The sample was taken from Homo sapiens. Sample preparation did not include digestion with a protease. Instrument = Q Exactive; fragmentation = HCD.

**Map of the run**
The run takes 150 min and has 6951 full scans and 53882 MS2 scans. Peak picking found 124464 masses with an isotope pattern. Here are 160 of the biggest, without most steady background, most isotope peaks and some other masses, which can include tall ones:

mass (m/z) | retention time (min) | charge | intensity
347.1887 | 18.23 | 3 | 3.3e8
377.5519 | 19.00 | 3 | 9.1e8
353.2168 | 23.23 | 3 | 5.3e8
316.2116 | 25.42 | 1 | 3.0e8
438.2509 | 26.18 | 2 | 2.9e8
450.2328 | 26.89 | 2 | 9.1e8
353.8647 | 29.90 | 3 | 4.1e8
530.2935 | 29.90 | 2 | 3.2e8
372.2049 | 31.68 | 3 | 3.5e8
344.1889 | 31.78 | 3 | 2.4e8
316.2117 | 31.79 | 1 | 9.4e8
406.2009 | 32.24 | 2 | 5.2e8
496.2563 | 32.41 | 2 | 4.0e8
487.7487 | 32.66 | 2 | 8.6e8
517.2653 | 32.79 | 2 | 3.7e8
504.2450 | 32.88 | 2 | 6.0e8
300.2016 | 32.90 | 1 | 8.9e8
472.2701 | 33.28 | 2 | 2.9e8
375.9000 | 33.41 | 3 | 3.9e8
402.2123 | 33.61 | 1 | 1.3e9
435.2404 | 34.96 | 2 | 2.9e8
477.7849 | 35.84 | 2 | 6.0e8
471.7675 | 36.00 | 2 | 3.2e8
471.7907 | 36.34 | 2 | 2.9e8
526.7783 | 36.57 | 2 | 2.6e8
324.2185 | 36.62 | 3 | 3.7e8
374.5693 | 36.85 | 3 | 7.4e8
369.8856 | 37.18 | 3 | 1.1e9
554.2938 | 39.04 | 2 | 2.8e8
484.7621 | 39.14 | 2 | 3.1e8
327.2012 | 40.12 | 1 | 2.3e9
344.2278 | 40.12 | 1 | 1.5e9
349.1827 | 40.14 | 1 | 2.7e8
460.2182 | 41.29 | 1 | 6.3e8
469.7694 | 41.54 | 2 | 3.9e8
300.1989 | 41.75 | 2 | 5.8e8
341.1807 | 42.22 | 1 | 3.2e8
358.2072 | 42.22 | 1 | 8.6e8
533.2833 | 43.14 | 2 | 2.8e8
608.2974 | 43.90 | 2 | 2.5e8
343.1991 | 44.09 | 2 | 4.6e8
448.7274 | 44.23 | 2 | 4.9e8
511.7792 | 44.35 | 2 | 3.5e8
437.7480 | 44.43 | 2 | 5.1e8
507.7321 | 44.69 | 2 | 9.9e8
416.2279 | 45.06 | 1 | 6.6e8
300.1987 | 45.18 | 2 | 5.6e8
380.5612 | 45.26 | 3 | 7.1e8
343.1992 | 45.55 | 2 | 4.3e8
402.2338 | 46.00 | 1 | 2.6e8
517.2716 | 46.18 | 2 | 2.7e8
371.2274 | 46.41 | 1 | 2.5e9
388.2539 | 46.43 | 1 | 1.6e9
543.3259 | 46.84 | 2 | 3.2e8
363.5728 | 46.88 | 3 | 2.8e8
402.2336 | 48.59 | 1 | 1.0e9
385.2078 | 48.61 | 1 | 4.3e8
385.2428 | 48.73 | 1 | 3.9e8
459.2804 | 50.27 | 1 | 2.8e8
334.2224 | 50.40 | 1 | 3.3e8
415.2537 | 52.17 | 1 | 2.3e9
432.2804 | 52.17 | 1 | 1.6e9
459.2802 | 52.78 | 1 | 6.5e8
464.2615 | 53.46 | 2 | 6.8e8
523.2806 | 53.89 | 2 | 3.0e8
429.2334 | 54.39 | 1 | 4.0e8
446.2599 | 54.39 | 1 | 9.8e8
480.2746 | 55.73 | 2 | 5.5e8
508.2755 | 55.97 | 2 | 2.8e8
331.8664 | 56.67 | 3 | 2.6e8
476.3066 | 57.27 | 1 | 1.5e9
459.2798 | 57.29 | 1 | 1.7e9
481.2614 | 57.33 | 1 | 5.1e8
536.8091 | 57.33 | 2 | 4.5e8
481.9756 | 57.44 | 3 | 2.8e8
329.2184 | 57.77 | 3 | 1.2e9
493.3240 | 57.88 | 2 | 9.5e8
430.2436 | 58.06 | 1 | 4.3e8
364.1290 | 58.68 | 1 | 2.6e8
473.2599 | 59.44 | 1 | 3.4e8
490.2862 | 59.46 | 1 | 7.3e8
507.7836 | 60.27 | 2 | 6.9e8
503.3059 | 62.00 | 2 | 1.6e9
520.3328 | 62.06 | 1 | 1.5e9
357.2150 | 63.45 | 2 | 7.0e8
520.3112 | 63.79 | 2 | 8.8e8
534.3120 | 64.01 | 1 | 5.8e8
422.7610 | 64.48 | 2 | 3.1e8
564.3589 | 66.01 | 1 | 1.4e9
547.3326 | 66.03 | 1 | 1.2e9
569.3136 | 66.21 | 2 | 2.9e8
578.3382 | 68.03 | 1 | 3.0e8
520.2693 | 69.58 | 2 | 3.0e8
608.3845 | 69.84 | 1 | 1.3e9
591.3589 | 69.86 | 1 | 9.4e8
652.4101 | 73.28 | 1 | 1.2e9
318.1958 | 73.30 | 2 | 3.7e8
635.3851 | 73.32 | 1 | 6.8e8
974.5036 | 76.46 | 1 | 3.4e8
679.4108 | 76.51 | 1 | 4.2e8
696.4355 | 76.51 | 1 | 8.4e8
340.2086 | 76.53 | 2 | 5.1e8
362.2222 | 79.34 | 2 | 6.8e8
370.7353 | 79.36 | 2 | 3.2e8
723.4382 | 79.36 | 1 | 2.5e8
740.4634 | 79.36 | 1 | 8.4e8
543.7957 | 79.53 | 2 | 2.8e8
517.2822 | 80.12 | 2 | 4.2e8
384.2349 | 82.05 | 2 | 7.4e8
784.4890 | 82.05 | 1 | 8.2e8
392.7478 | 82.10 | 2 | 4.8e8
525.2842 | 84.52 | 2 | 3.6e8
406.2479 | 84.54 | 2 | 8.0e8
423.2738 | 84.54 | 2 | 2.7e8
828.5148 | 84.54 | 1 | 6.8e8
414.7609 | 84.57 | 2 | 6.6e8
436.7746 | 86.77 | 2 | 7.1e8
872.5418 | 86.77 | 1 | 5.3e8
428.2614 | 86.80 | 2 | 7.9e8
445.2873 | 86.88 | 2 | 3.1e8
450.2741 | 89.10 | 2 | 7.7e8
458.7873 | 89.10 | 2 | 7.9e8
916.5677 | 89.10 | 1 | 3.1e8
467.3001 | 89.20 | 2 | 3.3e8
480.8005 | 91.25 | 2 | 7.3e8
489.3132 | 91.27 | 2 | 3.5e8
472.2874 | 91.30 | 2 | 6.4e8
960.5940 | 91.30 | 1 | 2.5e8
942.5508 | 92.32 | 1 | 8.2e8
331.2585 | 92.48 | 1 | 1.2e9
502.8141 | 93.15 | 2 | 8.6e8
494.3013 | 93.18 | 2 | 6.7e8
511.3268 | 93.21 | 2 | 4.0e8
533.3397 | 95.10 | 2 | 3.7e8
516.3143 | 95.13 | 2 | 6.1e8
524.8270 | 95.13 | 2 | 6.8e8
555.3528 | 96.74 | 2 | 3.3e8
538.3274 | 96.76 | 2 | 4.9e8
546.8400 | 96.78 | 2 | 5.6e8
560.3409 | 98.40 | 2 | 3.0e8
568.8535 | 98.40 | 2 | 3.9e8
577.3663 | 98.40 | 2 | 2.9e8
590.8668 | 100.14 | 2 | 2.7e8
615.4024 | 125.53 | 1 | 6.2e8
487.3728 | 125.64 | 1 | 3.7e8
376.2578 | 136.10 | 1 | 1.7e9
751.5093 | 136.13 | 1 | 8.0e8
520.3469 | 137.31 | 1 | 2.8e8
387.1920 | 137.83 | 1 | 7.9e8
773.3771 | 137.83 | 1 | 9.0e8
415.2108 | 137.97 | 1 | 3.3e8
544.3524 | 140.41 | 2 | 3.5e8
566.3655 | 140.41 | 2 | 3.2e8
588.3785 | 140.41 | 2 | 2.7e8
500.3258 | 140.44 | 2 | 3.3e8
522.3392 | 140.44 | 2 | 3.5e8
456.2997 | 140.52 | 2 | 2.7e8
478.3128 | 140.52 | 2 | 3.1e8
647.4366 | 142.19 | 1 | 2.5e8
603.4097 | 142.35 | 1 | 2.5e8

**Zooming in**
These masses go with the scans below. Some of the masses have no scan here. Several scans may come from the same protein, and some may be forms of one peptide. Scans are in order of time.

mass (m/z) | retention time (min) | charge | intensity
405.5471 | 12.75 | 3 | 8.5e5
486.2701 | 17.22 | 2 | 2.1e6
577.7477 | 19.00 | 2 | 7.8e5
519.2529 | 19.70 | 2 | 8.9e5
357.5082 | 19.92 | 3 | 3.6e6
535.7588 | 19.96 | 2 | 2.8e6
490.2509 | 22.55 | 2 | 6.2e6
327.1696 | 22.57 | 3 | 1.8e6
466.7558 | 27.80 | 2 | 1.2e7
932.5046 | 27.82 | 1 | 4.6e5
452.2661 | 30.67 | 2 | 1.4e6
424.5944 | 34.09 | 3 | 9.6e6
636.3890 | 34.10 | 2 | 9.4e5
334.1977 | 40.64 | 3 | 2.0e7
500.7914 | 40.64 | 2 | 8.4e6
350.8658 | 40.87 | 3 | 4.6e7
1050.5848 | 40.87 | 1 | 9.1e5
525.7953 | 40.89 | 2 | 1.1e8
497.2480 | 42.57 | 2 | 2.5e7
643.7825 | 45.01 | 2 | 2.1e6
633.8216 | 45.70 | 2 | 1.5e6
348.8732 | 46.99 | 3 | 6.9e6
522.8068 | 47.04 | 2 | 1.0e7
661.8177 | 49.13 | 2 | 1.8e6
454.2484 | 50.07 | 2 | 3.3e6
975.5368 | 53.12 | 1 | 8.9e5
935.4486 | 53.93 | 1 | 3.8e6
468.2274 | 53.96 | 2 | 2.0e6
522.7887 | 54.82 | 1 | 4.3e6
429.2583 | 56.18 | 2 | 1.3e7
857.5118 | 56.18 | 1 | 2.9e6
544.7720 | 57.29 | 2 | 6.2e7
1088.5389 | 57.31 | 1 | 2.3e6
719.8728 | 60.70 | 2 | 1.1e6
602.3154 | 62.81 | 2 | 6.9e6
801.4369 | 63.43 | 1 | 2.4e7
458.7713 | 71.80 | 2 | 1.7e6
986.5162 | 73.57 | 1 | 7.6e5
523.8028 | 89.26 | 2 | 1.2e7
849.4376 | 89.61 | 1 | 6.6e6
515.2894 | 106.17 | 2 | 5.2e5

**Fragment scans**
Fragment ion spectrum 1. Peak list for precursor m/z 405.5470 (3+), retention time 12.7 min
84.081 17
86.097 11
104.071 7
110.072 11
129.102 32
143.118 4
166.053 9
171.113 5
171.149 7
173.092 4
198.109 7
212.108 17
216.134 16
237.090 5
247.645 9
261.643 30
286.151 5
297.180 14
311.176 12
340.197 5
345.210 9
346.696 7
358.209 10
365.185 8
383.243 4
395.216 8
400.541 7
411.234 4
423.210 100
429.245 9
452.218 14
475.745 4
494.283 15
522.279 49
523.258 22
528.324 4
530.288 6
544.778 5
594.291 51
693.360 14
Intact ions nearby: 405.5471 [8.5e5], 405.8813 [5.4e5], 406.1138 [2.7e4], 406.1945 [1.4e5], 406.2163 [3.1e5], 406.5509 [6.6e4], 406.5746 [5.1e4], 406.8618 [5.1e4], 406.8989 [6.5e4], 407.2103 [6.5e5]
Shortlist:
* REHVVAASKAM[Oxidation] 99%
Source protein: Eukaryotic translation initiation factor 3 subunit C-like protein (EIF3CL, B5ME19) (or a close relative)
Labelled peaks: 166.053 = y1, 237.090 = y2, 365.185 = y3, 452.218 = y4, 523.258 = y5, 594.291 = y6, 693.360 = y7, 286.151 = b2, 423.210 = b3, 212.108 = b3^2+, 522.279 = b4, 261.643 = b4^2+, 311.176 = b5^2+, 346.696 = b6^2+, 173.092 = y2-CH4SO, 395.216 = a3, 494.283 = a4, 143.118 = internal VA-CO, 171.113 = internal VA, 216.134 = internal SK, 358.209 = internal AASK, 84.081 = imm K-NH3, 110.072 = imm H

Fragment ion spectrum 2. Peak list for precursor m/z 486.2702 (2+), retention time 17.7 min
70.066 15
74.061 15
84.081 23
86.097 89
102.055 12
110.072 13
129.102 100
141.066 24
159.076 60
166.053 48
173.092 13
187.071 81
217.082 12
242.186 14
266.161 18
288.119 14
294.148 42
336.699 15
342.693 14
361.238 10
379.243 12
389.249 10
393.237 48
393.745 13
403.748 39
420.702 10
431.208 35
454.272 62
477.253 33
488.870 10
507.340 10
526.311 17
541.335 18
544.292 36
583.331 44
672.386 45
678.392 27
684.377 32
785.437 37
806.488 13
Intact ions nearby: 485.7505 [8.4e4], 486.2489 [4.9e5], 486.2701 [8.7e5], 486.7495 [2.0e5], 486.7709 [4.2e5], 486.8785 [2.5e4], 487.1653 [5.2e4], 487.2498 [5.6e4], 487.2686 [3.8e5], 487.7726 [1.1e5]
Shortlist:
* GEIKIHKM[Oxidation] 99%
Source protein: LIM domain and actin-binding protein 1 (LIMA1, Q9UHB6)
Labelled peaks: 166.053 = y1, 294.148 = y2, 431.208 = y3, 544.292 = y4, 672.386 = y5, 336.699 = y5^2+, 393.237 = y6^2+, 187.071 = b2, 541.335 = b5, 678.392 = b6, 806.488 = b7, 403.748 = b7^2+, 361.238 = y6-CH4SO^2+, 159.076 = a2, 454.272 = parent-CH4SO^2+, 242.186 = internal IK, 266.161 = internal HK, 379.243 = internal KIH, 507.340 = internal KIHK, 84.081 = imm K-NH3, 86.097 = imm L/I, 102.055 = imm E, 110.072 = imm H
Another precursor seems to contribute: GETTGHRTL (2+, m/z 486.25): 288.119 = b3, 389.249 = y3, 526.311 = y4, 583.331 = y5, 684.377 = y6

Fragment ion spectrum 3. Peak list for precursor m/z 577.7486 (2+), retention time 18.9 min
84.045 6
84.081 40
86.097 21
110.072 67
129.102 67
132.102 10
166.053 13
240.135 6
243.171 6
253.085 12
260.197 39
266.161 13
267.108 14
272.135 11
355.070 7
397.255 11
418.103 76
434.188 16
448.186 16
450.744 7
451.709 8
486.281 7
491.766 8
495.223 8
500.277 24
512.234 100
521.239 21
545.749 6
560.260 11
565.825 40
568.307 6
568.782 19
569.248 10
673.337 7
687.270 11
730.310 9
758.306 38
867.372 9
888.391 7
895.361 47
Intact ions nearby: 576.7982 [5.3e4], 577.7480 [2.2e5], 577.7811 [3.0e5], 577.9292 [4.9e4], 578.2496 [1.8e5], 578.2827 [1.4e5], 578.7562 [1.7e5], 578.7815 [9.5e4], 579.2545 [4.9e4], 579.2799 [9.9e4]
Shortlist:
* HEVGHIDNSM[Oxidation] 99%
Source protein: Endoplasmic reticulum-Golgi intermediate compartment protein 1 (ERGIC1, Q969X5)
Labelled peaks: 166.053 = y1, 253.085 = y2, 888.391 = y8, 267.108 = b2, 560.260 = b5, 673.337 = b6, 451.709 = b8^2+, 495.223 = b9^2+, 545.749 = parent-CH4SO^2+, 84.045 = imm E-H2O, 86.097 = imm L/I, 110.072 = imm H

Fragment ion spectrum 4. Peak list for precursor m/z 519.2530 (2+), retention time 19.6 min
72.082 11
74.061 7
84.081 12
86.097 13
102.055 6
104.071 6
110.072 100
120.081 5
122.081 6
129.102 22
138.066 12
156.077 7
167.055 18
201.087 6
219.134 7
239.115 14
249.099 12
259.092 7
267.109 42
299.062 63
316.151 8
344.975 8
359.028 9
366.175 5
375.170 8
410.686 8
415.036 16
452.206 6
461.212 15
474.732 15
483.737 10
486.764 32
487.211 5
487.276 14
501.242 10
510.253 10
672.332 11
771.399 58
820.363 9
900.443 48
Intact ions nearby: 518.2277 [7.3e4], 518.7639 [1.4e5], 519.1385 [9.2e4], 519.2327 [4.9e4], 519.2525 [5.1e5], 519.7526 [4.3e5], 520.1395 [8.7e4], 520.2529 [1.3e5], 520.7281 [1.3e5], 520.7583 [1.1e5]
Shortlist:
* HEVERAPEA 99%
Source protein: Death-inducer obliterator 1 (DIDO1, Q9BTC0)
Labelled peaks: 316.151 = y3, 672.332 = y6, 771.399 = y7, 900.443 = y8, 267.109 = b2, 366.175 = b3, 474.732 = b8^2+, 201.087 = y2-H2O, 249.099 = b2-H2O, 239.115 = a2, 510.253 = parent-H2O^2+, 72.082 = imm V, 102.055 = imm E, 110.072 = imm H

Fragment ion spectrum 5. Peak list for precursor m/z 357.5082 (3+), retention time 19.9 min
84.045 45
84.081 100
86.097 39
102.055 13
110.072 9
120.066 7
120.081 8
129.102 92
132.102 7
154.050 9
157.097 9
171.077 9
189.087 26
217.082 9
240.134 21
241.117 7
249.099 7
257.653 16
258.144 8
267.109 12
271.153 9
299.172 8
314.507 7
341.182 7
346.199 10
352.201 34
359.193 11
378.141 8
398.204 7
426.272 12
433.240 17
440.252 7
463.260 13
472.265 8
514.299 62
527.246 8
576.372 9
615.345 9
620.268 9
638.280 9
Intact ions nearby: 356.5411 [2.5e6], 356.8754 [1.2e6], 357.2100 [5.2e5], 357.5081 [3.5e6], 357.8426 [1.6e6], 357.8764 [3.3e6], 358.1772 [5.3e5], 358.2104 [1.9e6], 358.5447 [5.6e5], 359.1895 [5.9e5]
Shortlist:
* KETGQEHEL 99%
Source protein: Eukaryotic peptide chain release factor subunit 1 (ETF1, P62495)
Labelled peaks: 132.102 = y1, 398.204 = y3, 527.246 = y4, 258.144 = b2, 359.193 = b3, 638.280 = y5-NH3, 240.134 = b2-H2O, 241.117 = b2-NH3, 341.182 = b3-H2O, 84.045 = imm E-H2O, 84.081 = imm K-NH3, 86.097 = imm L/I, 102.055 = imm E, 110.072 = imm H

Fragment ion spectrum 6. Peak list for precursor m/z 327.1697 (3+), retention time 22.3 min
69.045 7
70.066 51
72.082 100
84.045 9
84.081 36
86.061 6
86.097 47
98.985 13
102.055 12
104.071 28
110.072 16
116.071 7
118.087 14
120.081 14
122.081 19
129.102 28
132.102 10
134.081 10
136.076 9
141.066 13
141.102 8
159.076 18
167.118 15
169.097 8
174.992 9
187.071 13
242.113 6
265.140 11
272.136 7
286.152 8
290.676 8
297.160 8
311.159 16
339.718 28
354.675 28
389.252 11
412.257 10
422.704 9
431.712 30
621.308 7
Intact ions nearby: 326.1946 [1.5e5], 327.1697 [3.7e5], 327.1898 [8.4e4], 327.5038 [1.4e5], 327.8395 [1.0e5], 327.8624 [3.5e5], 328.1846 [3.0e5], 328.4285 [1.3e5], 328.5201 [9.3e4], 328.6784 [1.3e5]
Shortlist:
* RETPHSPGV 99%
Source protein: LIM domain and actin-binding protein 1 (LIMA1, Q9UHB6)
Labelled peaks: 118.087 = y1, 297.160 = y6^2+, 286.152 = b2, 621.308 = b5, 311.159 = b5^2+, 354.675 = b6^2+, 431.712 = b8^2+, 422.704 = b8-H2O^2+, 242.113 = internal SPG, 70.066 = imm P, 72.082 = imm V, 84.045 = imm E-H2O, 102.055 = imm E, 110.072 = imm H

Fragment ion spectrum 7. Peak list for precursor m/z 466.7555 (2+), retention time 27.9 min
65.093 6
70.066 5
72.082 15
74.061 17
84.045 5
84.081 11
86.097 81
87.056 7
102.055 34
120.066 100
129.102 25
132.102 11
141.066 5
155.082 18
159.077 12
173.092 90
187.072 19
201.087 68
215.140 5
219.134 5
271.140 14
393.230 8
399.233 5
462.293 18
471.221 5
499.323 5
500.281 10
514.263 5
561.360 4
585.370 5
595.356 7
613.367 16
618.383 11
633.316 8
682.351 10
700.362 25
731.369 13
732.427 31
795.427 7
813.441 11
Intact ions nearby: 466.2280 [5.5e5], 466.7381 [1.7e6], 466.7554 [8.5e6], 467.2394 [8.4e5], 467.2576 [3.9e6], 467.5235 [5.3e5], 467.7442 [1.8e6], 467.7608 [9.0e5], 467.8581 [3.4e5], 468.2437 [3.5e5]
Shortlist:
* AENGVKTIT 99%
Source protein: Perilipin-2 (PLIN2, Q99541)
Labelled peaks: 120.066 = y1, 462.293 = y4, 561.360 = y5, 618.383 = y6, 732.427 = y7, 201.087 = b2, 471.221 = b5, 700.362 = b7, 813.441 = b8, 102.055 = y1-H2O, 215.140 = y2-H2O, 682.351 = b7-H2O, 173.092 = a2, 271.140 = internal NGV, 399.233 = internal NGVK, 72.082 = imm V, 74.061 = imm T, 84.045 = imm E-H2O, 84.081 = imm K-NH3, 86.097 = imm L/I, 87.056 = imm N

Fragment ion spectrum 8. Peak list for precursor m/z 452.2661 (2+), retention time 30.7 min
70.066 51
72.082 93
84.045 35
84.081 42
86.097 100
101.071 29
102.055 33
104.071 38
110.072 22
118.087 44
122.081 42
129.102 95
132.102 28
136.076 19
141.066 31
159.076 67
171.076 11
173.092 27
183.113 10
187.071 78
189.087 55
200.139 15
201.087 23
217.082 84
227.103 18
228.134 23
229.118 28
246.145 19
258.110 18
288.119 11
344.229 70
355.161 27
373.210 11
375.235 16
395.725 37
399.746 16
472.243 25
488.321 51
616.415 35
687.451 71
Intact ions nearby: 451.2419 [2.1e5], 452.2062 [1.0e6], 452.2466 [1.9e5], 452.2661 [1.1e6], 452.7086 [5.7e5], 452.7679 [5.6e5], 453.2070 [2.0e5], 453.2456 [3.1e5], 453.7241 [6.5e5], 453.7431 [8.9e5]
Shortlist:
* SEAKIRSL 75%
* TDAKRSLL 10%
* SEAKLRLS 10%
Source protein: Protein broad-minded (TBC1D32, Q96NH3), if the peptide is right
Labelled peaks, assuming the first: 132.102 = y1, 375.235 = y3, 488.321 = y4, 616.415 = y5, 687.451 = y6, 344.229 = y6^2+, 217.082 = b2, 288.119 = b3, 399.746 = y7-H2O^2+, 189.087 = a2, 84.045 = imm E-H2O, 84.081 = imm K-NH3, 86.097 = imm L/I, 102.055 = imm E

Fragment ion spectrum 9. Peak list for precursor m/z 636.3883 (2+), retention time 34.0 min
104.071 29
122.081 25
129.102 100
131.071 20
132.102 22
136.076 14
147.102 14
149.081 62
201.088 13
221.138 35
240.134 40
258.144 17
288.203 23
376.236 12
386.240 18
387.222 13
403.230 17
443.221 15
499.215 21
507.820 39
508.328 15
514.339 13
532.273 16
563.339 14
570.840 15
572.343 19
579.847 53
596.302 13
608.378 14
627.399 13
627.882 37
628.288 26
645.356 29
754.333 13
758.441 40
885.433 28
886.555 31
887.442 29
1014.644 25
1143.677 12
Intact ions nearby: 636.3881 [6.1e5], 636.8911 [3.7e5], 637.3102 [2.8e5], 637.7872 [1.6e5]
Shortlist:
* KEKKLLEDRI 99%
Source protein: Myosin-9 (MYH9, P35579)
Labelled peaks: 132.102 = y1, 288.203 = y2, 403.230 = y3, 532.273 = y4, 645.356 = y5, 758.441 = y6, 507.820 = y8^2+, 1143.677 = y9, 572.343 = y9^2+, 258.144 = b2, 386.240 = b3, 514.339 = b4, 570.840 = b9^2+, 563.339 = y9-H2O^2+, 240.134 = b2-H2O

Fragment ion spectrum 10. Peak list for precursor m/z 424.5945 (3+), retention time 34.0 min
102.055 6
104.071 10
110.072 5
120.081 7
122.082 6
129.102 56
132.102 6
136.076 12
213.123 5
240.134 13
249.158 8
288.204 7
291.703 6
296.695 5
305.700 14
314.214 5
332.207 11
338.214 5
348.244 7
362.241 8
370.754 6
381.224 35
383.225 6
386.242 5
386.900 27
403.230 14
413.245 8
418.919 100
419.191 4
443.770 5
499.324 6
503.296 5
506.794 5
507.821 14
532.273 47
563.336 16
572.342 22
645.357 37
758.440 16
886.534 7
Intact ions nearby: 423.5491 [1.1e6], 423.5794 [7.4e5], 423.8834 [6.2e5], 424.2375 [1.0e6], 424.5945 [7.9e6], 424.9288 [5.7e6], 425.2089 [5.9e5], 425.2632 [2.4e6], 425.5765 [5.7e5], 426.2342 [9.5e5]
The same neutral mass as scan 9, in a different charge state and at about the same time. Recurring here: scan 9's y1, y2, y3, y4, y5, y6, y8^2+ and y9^2+.
Shortlist:
* KEKKLLEDRI 99%
Source protein: Myosin-9 (MYH9, P35579)
Labelled peaks: 132.102 = y1, 288.204 = y2, 403.230 = y3, 532.273 = y4, 645.357 = y5, 758.440 = y6, 886.534 = y7, 443.770 = y7^2+, 507.821 = y8^2+, 572.342 = y9^2+, 386.242 = b3, 314.214 = b5^2+, 370.754 = b6^2+, 563.336 = y9-H2O^2+, 240.134 = b2-H2O, 249.158 = b4-NH3^2+, 305.700 = b5-NH3^2+, 362.241 = b6-NH3^2+, 418.919 = parent-NH3^3+, 499.324 = internal EKKL, 102.055 = imm E

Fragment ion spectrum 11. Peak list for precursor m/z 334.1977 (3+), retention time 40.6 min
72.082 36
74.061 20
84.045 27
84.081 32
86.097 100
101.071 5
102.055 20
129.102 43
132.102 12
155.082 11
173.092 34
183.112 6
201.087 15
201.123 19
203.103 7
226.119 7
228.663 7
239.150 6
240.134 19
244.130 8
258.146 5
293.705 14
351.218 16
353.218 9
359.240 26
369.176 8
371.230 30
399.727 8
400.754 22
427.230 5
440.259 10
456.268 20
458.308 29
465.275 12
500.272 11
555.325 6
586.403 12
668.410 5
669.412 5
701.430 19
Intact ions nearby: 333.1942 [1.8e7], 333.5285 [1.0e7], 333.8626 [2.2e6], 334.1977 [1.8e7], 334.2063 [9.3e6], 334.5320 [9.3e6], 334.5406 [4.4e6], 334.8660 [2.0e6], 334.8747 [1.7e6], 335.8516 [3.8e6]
Shortlist:
* AEVDKVARL 99%
Source protein: Protein angel homolog 1 (ANGEL1, Q9UNK9)
Labelled peaks: 132.102 = y1, 359.240 = y3, 458.308 = y4, 586.403 = y5, 293.705 = y5^2+, 701.430 = y6, 351.218 = y6^2+, 400.754 = y7^2+, 465.275 = y8^2+, 201.087 = b2, 456.268 = y8-H2O^2+, 173.092 = a2, 244.130 = internal DK, 72.082 = imm V, 84.045 = imm E-H2O, 84.081 = imm K-NH3, 86.097 = imm L/I, 102.055 = imm E

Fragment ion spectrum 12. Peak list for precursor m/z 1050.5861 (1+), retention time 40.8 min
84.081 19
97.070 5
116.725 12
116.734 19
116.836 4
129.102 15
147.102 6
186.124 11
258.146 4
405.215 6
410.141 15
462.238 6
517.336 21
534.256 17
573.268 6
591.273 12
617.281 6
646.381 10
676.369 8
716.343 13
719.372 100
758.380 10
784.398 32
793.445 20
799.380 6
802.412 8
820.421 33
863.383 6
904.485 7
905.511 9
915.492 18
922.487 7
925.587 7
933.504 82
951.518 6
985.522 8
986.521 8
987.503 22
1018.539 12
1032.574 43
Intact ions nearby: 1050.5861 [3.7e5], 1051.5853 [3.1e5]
Shortlist:
* KEFEGKTLV 99%
Source protein: Heat shock protein HSP 90-alpha (HSP90AA1, P07900) (or a close relative)
Labelled peaks: 517.336 = y5, 646.381 = y6, 793.445 = y7, 922.487 = y8, 258.146 = b2, 405.215 = b3, 534.256 = b4, 591.273 = b5, 719.372 = b6, 820.421 = b7, 933.504 = b8, 904.485 = y8-H2O, 573.268 = b5-H2O, 802.412 = b7-H2O, 915.492 = b8-H2O, 905.511 = a8, 1032.574 = parent-H2O, 186.124 = internal GK, 462.238 = internal FEGK, 84.081 = imm K-NH3

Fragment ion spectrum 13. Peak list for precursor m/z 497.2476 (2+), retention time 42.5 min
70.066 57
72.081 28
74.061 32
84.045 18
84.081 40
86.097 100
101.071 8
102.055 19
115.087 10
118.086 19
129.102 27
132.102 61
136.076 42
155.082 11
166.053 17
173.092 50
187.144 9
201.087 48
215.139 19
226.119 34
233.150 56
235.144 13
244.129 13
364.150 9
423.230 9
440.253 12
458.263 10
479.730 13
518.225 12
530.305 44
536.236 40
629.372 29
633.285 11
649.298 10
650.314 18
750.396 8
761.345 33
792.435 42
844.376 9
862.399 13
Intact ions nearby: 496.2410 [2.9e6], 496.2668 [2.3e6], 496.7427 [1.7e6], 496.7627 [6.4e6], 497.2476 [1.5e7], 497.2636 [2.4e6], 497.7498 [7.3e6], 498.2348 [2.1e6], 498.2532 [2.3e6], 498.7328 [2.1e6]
Shortlist:
* KDYEPQTI 99%
Source protein: Ubiquitin carboxyl-terminal hydrolase 48 (USP48, Q86UV5)
Labelled peaks: 132.102 = y1, 233.150 = y2, 458.263 = y4, 244.129 = b2, 536.236 = b4, 633.285 = b5, 761.345 = b6, 862.399 = b7, 215.139 = y2-H2O, 440.253 = y4-H2O, 226.119 = b2-H2O, 518.225 = b4-H2O, 844.376 = b7-H2O, 70.066 = imm P, 74.061 = imm T, 84.045 = imm E-H2O, 84.081 = imm K-NH3, 86.097 = imm L/I, 101.071 = imm Q, 102.055 = imm E, 136.076 = imm Y

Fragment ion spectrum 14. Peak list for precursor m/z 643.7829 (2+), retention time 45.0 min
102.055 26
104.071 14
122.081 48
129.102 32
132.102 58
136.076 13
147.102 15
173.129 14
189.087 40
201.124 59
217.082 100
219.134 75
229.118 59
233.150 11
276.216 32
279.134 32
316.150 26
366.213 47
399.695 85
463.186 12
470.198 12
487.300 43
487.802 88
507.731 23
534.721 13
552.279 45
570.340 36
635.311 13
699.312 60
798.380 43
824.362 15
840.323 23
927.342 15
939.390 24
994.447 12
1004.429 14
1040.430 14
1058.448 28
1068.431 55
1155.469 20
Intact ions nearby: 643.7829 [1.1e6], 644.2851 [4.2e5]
Shortlist:
* VEYREM[Oxidation]DESL 99%
Source protein: Lysine-specific histone demethylase 1A (KDM1A, O60341)
Labelled peaks: 132.102 = y1, 219.134 = y2, 1058.448 = y8, 229.118 = b2, 824.362 = b6, 939.390 = b7, 470.198 = b7^2+, 1068.431 = b8, 534.721 = b8^2+, 1155.469 = b9, 994.447 = y8-CH4SO, 1040.430 = y8-H2O, 1004.429 = b8-CH4SO, 201.124 = a2, 102.055 = imm E, 136.076 = imm Y

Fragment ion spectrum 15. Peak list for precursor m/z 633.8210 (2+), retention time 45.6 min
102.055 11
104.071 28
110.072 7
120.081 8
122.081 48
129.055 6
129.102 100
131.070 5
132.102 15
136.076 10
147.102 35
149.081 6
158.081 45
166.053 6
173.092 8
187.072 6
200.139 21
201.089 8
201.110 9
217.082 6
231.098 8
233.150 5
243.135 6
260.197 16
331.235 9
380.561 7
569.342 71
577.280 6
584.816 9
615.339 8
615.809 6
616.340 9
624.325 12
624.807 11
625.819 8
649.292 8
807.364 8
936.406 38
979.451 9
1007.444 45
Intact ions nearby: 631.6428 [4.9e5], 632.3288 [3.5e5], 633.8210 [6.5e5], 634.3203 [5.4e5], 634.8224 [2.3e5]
Shortlist:
* REFTDSAEAKL 99%
Source protein: N-acetylneuraminate lyase (NPL, Q9BXD5)
Labelled peaks: 132.102 = y1, 260.197 = y2, 331.235 = y3, 649.292 = b5, 807.364 = b7, 936.406 = b8, 1007.444 = b9, 979.451 = a9, 102.055 = imm E, 120.081 = imm F

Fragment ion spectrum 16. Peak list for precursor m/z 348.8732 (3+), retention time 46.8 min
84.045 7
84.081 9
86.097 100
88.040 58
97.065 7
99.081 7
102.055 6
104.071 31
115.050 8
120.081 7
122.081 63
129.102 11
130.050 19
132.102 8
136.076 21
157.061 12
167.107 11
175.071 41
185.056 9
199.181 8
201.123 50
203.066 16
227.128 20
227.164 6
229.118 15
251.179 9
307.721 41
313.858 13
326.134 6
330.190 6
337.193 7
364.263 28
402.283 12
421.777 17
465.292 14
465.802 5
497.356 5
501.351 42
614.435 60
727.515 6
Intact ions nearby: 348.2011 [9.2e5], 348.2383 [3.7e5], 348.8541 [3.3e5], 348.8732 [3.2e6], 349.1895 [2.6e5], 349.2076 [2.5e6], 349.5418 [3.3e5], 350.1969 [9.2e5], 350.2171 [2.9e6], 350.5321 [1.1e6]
Shortlist:
* DSDILVRKV 99%
Source protein: Coiled-coil domain-containing protein 82 (CCDC82, Q8N4S0)
Labelled peaks: 402.283 = y3, 501.351 = y4, 251.179 = y4^2+, 614.435 = y5, 307.721 = y5^2+, 727.515 = y6, 364.263 = y6^2+, 421.777 = y7^2+, 465.292 = y8^2+, 203.066 = b2, 185.056 = b2-H2O, 88.040 = a1, 175.071 = a2, 201.123 = internal DI-CO, 229.118 = internal DI, 497.356 = internal LVRK, 84.081 = imm K-NH3, 86.097 = imm L/I

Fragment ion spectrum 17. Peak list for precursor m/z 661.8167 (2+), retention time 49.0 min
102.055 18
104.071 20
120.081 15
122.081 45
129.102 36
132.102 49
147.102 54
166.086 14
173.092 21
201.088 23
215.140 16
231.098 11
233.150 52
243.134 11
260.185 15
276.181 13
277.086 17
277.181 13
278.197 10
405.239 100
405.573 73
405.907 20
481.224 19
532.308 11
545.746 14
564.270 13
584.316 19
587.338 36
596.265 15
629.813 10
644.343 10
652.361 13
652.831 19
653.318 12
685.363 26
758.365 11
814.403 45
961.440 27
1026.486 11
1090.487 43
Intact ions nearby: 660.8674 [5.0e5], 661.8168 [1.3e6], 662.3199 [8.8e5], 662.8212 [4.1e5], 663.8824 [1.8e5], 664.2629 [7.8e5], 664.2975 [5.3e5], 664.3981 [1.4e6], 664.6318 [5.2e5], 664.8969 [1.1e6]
Shortlist:
* AENRLTEM[Oxidation]ETL 99%
Source protein: Myosin-9 (MYH9, P35579)
Labelled peaks: 132.102 = y1, 233.150 = y2, 201.088 = b2, 584.316 = b5, 685.363 = b6, 814.403 = b7, 961.440 = b8, 481.224 = b8^2+, 1090.487 = b9, 545.746 = b9^2+, 596.265 = b10^2+, 215.140 = y2-H2O, 1026.486 = b9-CH4SO, 173.092 = a2, 629.813 = parent-CH4SO^2+, 102.055 = imm E

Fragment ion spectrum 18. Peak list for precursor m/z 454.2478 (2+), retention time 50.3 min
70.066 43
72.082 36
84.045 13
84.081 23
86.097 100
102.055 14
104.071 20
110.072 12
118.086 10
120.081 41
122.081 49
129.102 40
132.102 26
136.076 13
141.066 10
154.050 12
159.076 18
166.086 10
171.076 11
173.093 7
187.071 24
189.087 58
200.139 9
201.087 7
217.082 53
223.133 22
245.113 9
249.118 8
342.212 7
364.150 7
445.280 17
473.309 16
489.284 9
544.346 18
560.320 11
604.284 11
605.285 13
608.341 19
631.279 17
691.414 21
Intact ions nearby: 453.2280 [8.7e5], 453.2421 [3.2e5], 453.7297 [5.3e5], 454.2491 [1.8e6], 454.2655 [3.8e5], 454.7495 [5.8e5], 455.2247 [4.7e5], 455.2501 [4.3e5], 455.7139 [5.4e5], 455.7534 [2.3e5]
Shortlist:
* SEFAAKAAL 99%
Source protein: 3-ketoacyl-CoA thiolase, mitochondrial (ACAA2, P42765)
Labelled peaks: 132.102 = y1, 473.309 = y5, 544.346 = y6, 691.414 = y7, 217.082 = b2, 364.150 = b3, 189.087 = a2, 342.212 = internal AAKA, 84.045 = imm E-H2O, 84.081 = imm K-NH3, 86.097 = imm L/I, 102.055 = imm E, 120.081 = imm F

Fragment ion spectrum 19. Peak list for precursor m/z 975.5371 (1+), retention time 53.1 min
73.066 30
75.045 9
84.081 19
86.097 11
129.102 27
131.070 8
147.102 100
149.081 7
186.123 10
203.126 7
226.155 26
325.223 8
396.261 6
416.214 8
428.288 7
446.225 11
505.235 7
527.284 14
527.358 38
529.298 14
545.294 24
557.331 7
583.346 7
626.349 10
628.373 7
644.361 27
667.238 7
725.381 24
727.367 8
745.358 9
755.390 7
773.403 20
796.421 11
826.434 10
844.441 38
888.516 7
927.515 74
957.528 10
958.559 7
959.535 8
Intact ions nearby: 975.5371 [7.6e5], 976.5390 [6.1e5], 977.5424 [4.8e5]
Shortlist:
* SEKTVVEAL 80%
* KDLSTVEAL 20%
Source protein: Nuclear pore complex protein Nup107 (NUP107, P57740), if the peptide is right
Labelled peaks, assuming the first: 446.225 = b4, 545.294 = b5, 644.361 = b6, 773.403 = b7, 844.441 = b8, 527.284 = b5-H2O, 626.349 = b6-H2O, 755.390 = b7-H2O, 826.434 = b8-H2O, 957.528 = parent-H2O, 428.288 = internal KTVV, 84.081 = imm K-NH3, 86.097 = imm L/I

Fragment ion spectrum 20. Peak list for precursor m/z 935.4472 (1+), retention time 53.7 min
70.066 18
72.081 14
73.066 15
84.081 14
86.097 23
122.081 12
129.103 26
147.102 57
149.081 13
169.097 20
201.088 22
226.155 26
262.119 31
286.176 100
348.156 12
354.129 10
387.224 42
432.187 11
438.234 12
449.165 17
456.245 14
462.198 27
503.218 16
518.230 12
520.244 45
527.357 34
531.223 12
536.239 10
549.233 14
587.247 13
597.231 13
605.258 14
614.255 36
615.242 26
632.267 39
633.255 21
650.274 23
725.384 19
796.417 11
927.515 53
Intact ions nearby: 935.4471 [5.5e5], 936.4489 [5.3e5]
Shortlist:
* AEFNSTPAV 99%
Source protein: Nardilysin (NRDC, O43847)
Labelled peaks: 286.176 = y3, 387.224 = y4, 201.088 = b2, 348.156 = b3, 462.198 = b4, 549.233 = b5, 650.274 = b6, 456.245 = y5-H2O, 531.223 = b5-H2O, 632.267 = b6-H2O, 633.255 = b6-NH3, 70.066 = imm P, 72.081 = imm V

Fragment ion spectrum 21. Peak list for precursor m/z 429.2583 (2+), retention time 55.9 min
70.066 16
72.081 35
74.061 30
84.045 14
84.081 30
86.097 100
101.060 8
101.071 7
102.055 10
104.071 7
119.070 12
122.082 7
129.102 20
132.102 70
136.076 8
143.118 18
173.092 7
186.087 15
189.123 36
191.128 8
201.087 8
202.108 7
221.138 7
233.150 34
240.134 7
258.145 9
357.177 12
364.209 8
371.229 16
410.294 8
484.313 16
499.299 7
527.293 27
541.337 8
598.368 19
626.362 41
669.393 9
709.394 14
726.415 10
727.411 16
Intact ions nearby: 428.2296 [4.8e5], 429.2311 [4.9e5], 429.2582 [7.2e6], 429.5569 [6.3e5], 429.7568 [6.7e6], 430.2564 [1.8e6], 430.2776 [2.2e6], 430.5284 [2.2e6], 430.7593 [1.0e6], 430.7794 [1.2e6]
Shortlist:
* KELLGQGL 50%
* KELLGQGI 50%
Source protein: Eukaryotic translation initiation factor 3 subunit C-like protein (EIF3CL, B5ME19) (or a close relative)
Labelled peaks, assuming the first: 132.102 = y1, 189.123 = y2, 258.145 = b2, 371.229 = b3, 484.313 = b4, 541.337 = b5, 669.393 = b6, 726.415 = b7, 357.177 = y4-NH3, 240.134 = b2-H2O, 709.394 = b7-NH3, 186.087 = internal GQ, 84.045 = imm E-H2O, 84.081 = imm K-NH3, 86.097 = imm L/I, 101.071 = imm Q, 102.055 = imm E

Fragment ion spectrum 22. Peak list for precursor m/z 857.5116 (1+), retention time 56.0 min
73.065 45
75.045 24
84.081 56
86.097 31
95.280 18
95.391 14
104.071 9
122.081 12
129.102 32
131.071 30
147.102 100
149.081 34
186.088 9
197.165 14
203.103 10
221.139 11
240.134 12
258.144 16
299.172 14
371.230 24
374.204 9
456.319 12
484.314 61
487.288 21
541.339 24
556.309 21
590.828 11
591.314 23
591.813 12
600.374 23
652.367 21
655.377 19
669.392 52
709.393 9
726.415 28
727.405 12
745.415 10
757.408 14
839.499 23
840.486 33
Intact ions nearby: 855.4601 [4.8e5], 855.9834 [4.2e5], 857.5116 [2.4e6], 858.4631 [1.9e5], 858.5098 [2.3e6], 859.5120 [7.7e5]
Shortlist:
* KELLGQGL 50%
* KELLGQGI 50%
Source protein: Eukaryotic translation initiation factor 3 subunit C-like protein (EIF3CL, B5ME19) (or a close relative)
Labelled peaks, assuming the first: 374.204 = y4, 487.288 = y5, 600.374 = y6, 258.144 = b2, 371.230 = b3, 484.314 = b4, 541.339 = b5, 669.392 = b6, 726.415 = b7, 299.172 = y3-H2O, 652.367 = b6-NH3, 709.393 = b7-NH3, 456.319 = a4, 839.499 = parent-H2O, 840.486 = parent-NH3, 84.081 = imm K-NH3, 86.097 = imm L/I

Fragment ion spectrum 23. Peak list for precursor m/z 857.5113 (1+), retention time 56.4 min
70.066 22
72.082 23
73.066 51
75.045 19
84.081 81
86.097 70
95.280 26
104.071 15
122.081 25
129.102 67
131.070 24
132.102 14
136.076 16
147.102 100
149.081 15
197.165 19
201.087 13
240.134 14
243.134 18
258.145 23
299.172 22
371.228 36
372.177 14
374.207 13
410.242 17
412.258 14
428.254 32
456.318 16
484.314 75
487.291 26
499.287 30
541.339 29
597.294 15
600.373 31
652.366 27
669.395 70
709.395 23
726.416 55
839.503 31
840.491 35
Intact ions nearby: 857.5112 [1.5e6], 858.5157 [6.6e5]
Shortlist:
* KELLGQGL 50%
* KELLGQGI 50%
Source protein: Eukaryotic translation initiation factor 3 subunit C-like protein (EIF3CL, B5ME19) (or a close relative)
Labelled peaks, assuming the first: 132.102 = y1, 374.207 = y4, 487.291 = y5, 600.373 = y6, 258.145 = b2, 371.228 = b3, 484.314 = b4, 541.339 = b5, 669.395 = b6, 726.416 = b7, 299.172 = y3-H2O, 652.366 = b6-NH3, 709.395 = b7-NH3, 456.318 = a4, 839.503 = parent-H2O, 840.491 = parent-NH3, 243.134 = internal EL, 412.258 = internal LLGQ, 84.081 = imm K-NH3, 86.097 = imm L/I

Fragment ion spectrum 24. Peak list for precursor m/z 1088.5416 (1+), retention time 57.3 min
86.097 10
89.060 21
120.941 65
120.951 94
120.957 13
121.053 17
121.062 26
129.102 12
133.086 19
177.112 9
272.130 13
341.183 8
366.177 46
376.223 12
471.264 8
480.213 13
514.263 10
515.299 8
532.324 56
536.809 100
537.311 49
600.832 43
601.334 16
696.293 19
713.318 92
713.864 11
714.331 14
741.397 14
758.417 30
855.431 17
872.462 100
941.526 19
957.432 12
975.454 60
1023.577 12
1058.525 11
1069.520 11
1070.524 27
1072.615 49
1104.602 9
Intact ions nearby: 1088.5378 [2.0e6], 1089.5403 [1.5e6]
Shortlist:
* SENPERPFL 99%
Source protein: Cyclin-T1 (CCNT1, O60563)
Labelled peaks: 376.223 = y3, 532.324 = y4, 758.417 = y6, 872.462 = y7, 713.318 = b6, 957.432 = b8, 515.299 = y4-NH3, 741.397 = y6-NH3, 855.431 = y7-NH3, 696.293 = b6-NH3, 1070.524 = parent-H2O, 86.097 = imm L/I

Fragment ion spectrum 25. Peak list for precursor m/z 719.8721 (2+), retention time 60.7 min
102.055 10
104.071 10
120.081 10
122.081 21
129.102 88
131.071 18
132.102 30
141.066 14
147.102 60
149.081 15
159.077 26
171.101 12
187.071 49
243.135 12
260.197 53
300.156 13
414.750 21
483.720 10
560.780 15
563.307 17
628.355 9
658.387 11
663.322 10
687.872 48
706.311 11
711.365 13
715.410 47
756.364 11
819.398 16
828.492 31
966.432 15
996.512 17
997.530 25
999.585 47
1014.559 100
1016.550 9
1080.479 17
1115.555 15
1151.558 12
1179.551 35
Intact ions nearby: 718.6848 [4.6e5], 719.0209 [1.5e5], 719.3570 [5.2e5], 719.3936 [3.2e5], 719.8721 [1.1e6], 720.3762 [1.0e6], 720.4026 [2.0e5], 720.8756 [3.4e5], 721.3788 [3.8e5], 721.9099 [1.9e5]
Shortlist:
* REYQELM[Oxidation]NVKL 99%
Source protein: Keratin, type II cytoskeletal 8 (KRT8, P05787) (or a close relative)
Labelled peaks: 132.102 = y1, 260.197 = y2, 706.311 = b5, 819.398 = b6, 966.432 = b7, 483.720 = b7^2+, 1080.479 = b8, 1179.551 = b9, 1151.558 = a9, 687.872 = parent-CH4SO^2+, 711.365 = parent-NH3^2+, 102.055 = imm E

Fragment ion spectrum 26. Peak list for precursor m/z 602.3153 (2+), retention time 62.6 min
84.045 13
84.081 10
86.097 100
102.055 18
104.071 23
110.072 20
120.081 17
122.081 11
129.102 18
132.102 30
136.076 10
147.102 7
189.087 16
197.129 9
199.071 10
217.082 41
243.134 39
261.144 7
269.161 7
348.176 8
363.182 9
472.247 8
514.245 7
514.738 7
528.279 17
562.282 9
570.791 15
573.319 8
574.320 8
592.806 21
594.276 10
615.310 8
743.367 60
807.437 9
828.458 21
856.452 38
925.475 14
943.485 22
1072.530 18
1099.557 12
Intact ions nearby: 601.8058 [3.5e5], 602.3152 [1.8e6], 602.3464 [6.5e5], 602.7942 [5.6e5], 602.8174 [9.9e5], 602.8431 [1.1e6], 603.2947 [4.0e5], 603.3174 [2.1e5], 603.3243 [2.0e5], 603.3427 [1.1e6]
Shortlist:
* RELESQISEL 99%
Source protein: Myosin-9 (MYH9, P35579)
Labelled peaks: 132.102 = y1, 261.144 = y2, 348.176 = y3, 528.279 = b4, 615.310 = b5, 743.367 = b6, 856.452 = b7, 943.485 = b8, 472.247 = b8^2+, 1072.530 = b9, 243.134 = y2-H2O, 363.182 = b6-H2O^2+, 925.475 = b8-H2O, 828.458 = a7, 189.087 = internal ES-CO, 199.071 = internal ES-H2O, 217.082 = internal ES, 84.045 = imm E-H2O, 86.097 = imm L/I, 102.055 = imm E

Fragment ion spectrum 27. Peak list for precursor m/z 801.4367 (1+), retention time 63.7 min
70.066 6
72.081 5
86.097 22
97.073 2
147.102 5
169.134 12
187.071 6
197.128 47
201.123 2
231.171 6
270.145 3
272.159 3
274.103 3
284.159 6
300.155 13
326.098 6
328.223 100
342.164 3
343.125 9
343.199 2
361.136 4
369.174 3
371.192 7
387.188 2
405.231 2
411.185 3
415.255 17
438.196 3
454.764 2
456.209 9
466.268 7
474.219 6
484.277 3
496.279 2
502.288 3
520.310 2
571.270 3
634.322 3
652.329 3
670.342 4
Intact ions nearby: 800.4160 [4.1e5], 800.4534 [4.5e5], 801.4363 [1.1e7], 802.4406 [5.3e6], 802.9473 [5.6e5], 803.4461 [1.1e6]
Shortlist:
* GEISSPVI 99%
Source protein: Nuclear pore complex protein Nup107 (NUP107, P57740)
Labelled peaks: 231.171 = y2, 328.223 = y3, 415.255 = y4, 502.288 = y5, 187.071 = b2, 300.155 = b3, 387.188 = b4, 474.219 = b5, 571.270 = b6, 670.342 = b7, 484.277 = y5-H2O, 369.174 = b4-H2O, 456.209 = b5-H2O, 652.329 = b7-H2O, 272.159 = a3, 169.134 = internal PV-CO, 197.128 = internal PV, 201.123 = internal IS, 284.159 = internal SPV, 371.192 = internal SSPV, 70.066 = imm P, 72.081 = imm V, 86.097 = imm L/I

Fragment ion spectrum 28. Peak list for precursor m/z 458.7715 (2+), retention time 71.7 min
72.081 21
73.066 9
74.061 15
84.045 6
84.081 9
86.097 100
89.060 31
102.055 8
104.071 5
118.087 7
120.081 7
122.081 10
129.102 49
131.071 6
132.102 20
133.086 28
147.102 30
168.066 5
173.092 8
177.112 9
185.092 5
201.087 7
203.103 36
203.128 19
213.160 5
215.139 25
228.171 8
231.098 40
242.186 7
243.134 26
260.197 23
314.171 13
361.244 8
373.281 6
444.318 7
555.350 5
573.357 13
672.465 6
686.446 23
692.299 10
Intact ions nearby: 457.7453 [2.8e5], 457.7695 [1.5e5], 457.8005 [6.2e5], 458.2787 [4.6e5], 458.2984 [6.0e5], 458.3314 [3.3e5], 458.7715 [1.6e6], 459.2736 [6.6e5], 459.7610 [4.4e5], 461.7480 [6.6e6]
Shortlist:
* TEIEALKL 99%
Source protein: Merlin (NF2, P35240)
Labelled peaks: 132.102 = y1, 260.197 = y2, 373.281 = y3, 444.318 = y4, 573.357 = y5, 686.446 = y6, 231.098 = b2, 242.186 = y2-H2O, 555.350 = y5-H2O, 74.061 = a1, 203.103 = a2, 173.092 = internal EA-CO, 201.087 = internal EA, 215.139 = internal EI-CO, 243.134 = internal EI, 314.171 = internal IEA, 84.045 = imm E-H2O, 84.081 = imm K-NH3, 86.097 = imm L/I, 102.055 = imm E

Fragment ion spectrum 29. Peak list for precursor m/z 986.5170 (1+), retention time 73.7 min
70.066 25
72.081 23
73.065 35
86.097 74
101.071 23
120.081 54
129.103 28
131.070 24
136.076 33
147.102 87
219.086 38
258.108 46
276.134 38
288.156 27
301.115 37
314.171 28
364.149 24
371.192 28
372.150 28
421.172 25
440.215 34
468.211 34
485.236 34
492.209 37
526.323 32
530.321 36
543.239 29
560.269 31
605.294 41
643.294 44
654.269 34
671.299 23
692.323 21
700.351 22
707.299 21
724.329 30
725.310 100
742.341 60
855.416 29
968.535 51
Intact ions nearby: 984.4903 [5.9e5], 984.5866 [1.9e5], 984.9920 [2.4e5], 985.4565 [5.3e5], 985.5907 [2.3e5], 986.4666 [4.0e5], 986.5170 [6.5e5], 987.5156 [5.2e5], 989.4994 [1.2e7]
Shortlist:
* QEIDGQALL 98%
Source protein: Polyhomeotic-like protein 3 (PHC3, Q8NDX5) (or a close relative)
Labelled peaks: 258.108 = b2, 371.192 = b3, 543.239 = b5, 671.299 = b6, 742.341 = b7, 855.416 = b8, 468.211 = b4-H2O, 654.269 = b6-NH3, 724.329 = b7-H2O, 725.310 = b7-NH3, 101.071 = a1, 301.115 = internal DGQ, 372.150 = internal DGQA, 86.097 = imm L/I

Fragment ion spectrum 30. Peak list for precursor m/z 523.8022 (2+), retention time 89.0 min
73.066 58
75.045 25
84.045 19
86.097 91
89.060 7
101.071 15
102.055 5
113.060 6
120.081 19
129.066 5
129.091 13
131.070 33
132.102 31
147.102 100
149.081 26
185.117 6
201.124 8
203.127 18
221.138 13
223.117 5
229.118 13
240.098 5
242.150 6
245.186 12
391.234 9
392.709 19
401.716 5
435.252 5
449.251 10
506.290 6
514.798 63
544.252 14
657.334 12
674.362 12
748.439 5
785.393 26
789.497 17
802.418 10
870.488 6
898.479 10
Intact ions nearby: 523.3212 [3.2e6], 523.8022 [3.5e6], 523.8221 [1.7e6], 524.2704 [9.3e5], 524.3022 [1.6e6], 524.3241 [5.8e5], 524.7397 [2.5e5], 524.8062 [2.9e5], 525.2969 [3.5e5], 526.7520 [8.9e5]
Shortlist:
* QEFRIQLL 98%
Source protein: Eukaryotic translation initiation factor 3 subunit L (EIF3L, Q9Y262)
Labelled peaks: 132.102 = y1, 245.186 = y2, 789.497 = y6, 674.362 = b5, 802.418 = b6, 401.716 = b6^2+, 240.098 = b2-H2O, 544.252 = b4-NH3, 657.334 = b5-NH3, 785.393 = b6-NH3, 392.709 = b6-H2O^2+, 898.479 = b7-NH3, 449.251 = b7-H2O^2+, 101.071 = a1, 514.798 = parent-H2O^2+, 242.150 = internal IQ, 84.045 = imm E-H2O, 86.097 = imm L/I, 102.055 = imm E, 120.081 = imm F

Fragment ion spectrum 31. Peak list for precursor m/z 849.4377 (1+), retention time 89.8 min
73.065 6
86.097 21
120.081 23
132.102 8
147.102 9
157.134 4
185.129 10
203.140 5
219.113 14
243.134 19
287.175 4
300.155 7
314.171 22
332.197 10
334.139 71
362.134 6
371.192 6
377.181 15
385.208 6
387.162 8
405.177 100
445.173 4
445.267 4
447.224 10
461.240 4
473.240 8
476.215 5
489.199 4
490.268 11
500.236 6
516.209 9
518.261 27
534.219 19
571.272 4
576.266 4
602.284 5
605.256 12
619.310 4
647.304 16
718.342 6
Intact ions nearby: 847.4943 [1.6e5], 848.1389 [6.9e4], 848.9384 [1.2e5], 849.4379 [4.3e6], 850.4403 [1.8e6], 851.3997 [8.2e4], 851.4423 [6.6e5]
Shortlist:
* ADFAIEAL 65%
* ADFALEAL 30%
Source protein: Myosin-9 (MYH9, P35579) (or a close relative)
Labelled peaks, assuming the first: 132.102 = y1, 203.140 = y2, 445.267 = y4, 334.139 = b3, 405.177 = b4, 518.261 = b5, 647.304 = b6, 718.342 = b7, 185.129 = y2-H2O, 314.171 = y3-H2O, 377.181 = a4, 490.268 = a5, 619.310 = a6, 219.113 = internal FA, 243.134 = internal IE, 332.197 = internal FAI, 385.208 = internal AIEA, 447.224 = internal DFAI, 461.240 = internal FAIE, 86.097 = imm L/I, 120.081 = imm F

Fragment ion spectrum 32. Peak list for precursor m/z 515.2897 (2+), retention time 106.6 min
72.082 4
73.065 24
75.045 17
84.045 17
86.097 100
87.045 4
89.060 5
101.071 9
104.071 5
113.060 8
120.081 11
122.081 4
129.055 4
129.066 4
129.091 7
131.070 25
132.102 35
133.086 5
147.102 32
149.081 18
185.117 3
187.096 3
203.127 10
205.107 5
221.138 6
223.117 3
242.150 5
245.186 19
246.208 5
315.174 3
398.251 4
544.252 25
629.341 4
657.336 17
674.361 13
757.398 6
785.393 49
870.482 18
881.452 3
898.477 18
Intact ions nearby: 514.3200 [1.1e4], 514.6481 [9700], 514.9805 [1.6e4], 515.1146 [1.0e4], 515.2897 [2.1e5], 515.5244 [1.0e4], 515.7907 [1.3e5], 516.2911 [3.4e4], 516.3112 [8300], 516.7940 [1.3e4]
Relative to scan 30, this peptide measures about 17.02 Da lighter. Shared peaks include that scan's y1 and y2. Shifted by that mass: scan 30's b5 to 657.336, b6 to 785.393.
Shortlist:
* [Gln->pyro-Glu]-QEFRIQLL 99%
Source protein: Eukaryotic translation initiation factor 3 subunit L (EIF3L, Q9Y262)
Labelled peaks: 132.102 = y1, 245.186 = y2, 544.252 = b4, 657.336 = b5, 785.393 = b6, 898.477 = b7, 881.452 = b7-NH3, 84.045 = a1, 629.341 = a5, 757.398 = a6, 870.482 = a7, 242.150 = internal IQ, 398.251 = internal RIQ, 86.097 = imm L/I, 101.071 = imm Q, 120.081 = imm F

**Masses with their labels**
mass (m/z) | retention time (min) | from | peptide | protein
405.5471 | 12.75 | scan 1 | REHVVAASKAM[Oxidation] | EIF3CL (or a close relative)
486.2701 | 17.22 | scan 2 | GEIKIHKM[Oxidation] | LIMA1
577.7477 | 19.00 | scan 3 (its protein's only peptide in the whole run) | HEVGHIDNSM[Oxidation] | ERGIC1 (rests on one peptide)
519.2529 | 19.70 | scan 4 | HEVERAPEA | DIDO1
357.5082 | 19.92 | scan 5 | KETGQEHEL | ETF1
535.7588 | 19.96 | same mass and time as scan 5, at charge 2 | KETGQEHEL | ETF1
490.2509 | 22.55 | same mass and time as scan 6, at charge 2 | RETPHSPGV | LIMA1
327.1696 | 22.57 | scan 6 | RETPHSPGV | LIMA1
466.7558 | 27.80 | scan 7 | AENGVKTIT | PLIN2
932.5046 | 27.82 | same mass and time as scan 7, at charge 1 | AENGVKTIT | PLIN2
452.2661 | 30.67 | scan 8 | SEAKIRSL (uncertain) | TBC1D32, if the peptide is right
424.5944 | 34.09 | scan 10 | KEKKLLEDRI | MYH9
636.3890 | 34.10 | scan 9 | KEKKLLEDRI | MYH9
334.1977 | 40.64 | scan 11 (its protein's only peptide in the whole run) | AEVDKVARL | ANGEL1 (rests on one peptide)
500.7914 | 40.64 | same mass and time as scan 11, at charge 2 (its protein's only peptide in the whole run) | AEVDKVARL | ANGEL1 (rests on one peptide)
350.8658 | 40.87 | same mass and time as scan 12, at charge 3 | KEFEGKTLV | HSP90AA1 (or a close relative)
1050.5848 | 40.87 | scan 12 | KEFEGKTLV | HSP90AA1 (or a close relative)
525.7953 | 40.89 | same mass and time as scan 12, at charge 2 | KEFEGKTLV | HSP90AA1 (or a close relative)
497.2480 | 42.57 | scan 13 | KDYEPQTI | USP48
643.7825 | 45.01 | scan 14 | VEYREM[Oxidation]DESL | KDM1A
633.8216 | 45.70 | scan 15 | REFTDSAEAKL | NPL
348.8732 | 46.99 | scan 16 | DSDILVRKV | CCDC82
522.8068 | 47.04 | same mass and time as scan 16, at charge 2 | DSDILVRKV | CCDC82
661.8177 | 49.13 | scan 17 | AENRLTEM[Oxidation]ETL | MYH9
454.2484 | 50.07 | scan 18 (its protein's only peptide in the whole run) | SEFAAKAAL | ACAA2 (rests on one peptide)
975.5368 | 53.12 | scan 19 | SEKTVVEAL (uncertain) | NUP107, if the peptide is right
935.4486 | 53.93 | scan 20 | AEFNSTPAV | NRDC
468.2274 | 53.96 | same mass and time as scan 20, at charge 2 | AEFNSTPAV | NRDC
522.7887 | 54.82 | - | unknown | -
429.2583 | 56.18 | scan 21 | KELLGQGL (I or L uncertain) | EIF3CL (or a close relative)
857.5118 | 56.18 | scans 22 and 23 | KELLGQGL (I or L uncertain) | EIF3CL (or a close relative)
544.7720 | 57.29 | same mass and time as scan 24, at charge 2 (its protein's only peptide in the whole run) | SENPERPFL | CCNT1 (rests on one peptide)
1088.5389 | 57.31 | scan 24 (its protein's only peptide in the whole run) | SENPERPFL | CCNT1 (rests on one peptide)
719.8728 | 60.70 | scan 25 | REYQELM[Oxidation]NVKL | KRT8 (or a close relative)
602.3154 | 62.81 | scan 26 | RELESQISEL | MYH9
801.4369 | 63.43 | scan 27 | GEISSPVI | NUP107
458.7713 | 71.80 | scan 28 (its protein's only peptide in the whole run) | TEIEALKL | NF2 (rests on one peptide)
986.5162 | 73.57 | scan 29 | QEIDGQALL | PHC3 (or a close relative)
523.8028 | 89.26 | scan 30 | QEFRIQLL | EIF3L
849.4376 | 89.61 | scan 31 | ADFAIEAL (I or L uncertain) | MYH9 (or a close relative)
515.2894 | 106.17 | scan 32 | [Gln->pyro-Glu]-QEFRIQLL | EIF3L

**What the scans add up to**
- Scans 1, 21, 22 and 23: 2 peptides of Eukaryotic translation initiation factor 3 subunit C-like protein (EIF3CL, B5ME19). These scans cover residues 644-651 and 735-745 of its 914 residues. Each could also come from a close relative.
- Scans 2 and 6: 2 peptides of LIM domain and actin-binding protein 1 (LIMA1, Q9UHB6). These scans cover residues 296-303 and 485-493 of its 759 residues.
- Scans 9, 10, 17, 26 and 31: 4 peptides of Myosin-9 (MYH9, P35579). These scans cover residues 410-417, 864-874, 992-1001 and 1107-1116 of its 1960 residues. 1 of the peptides could also come from a close relative.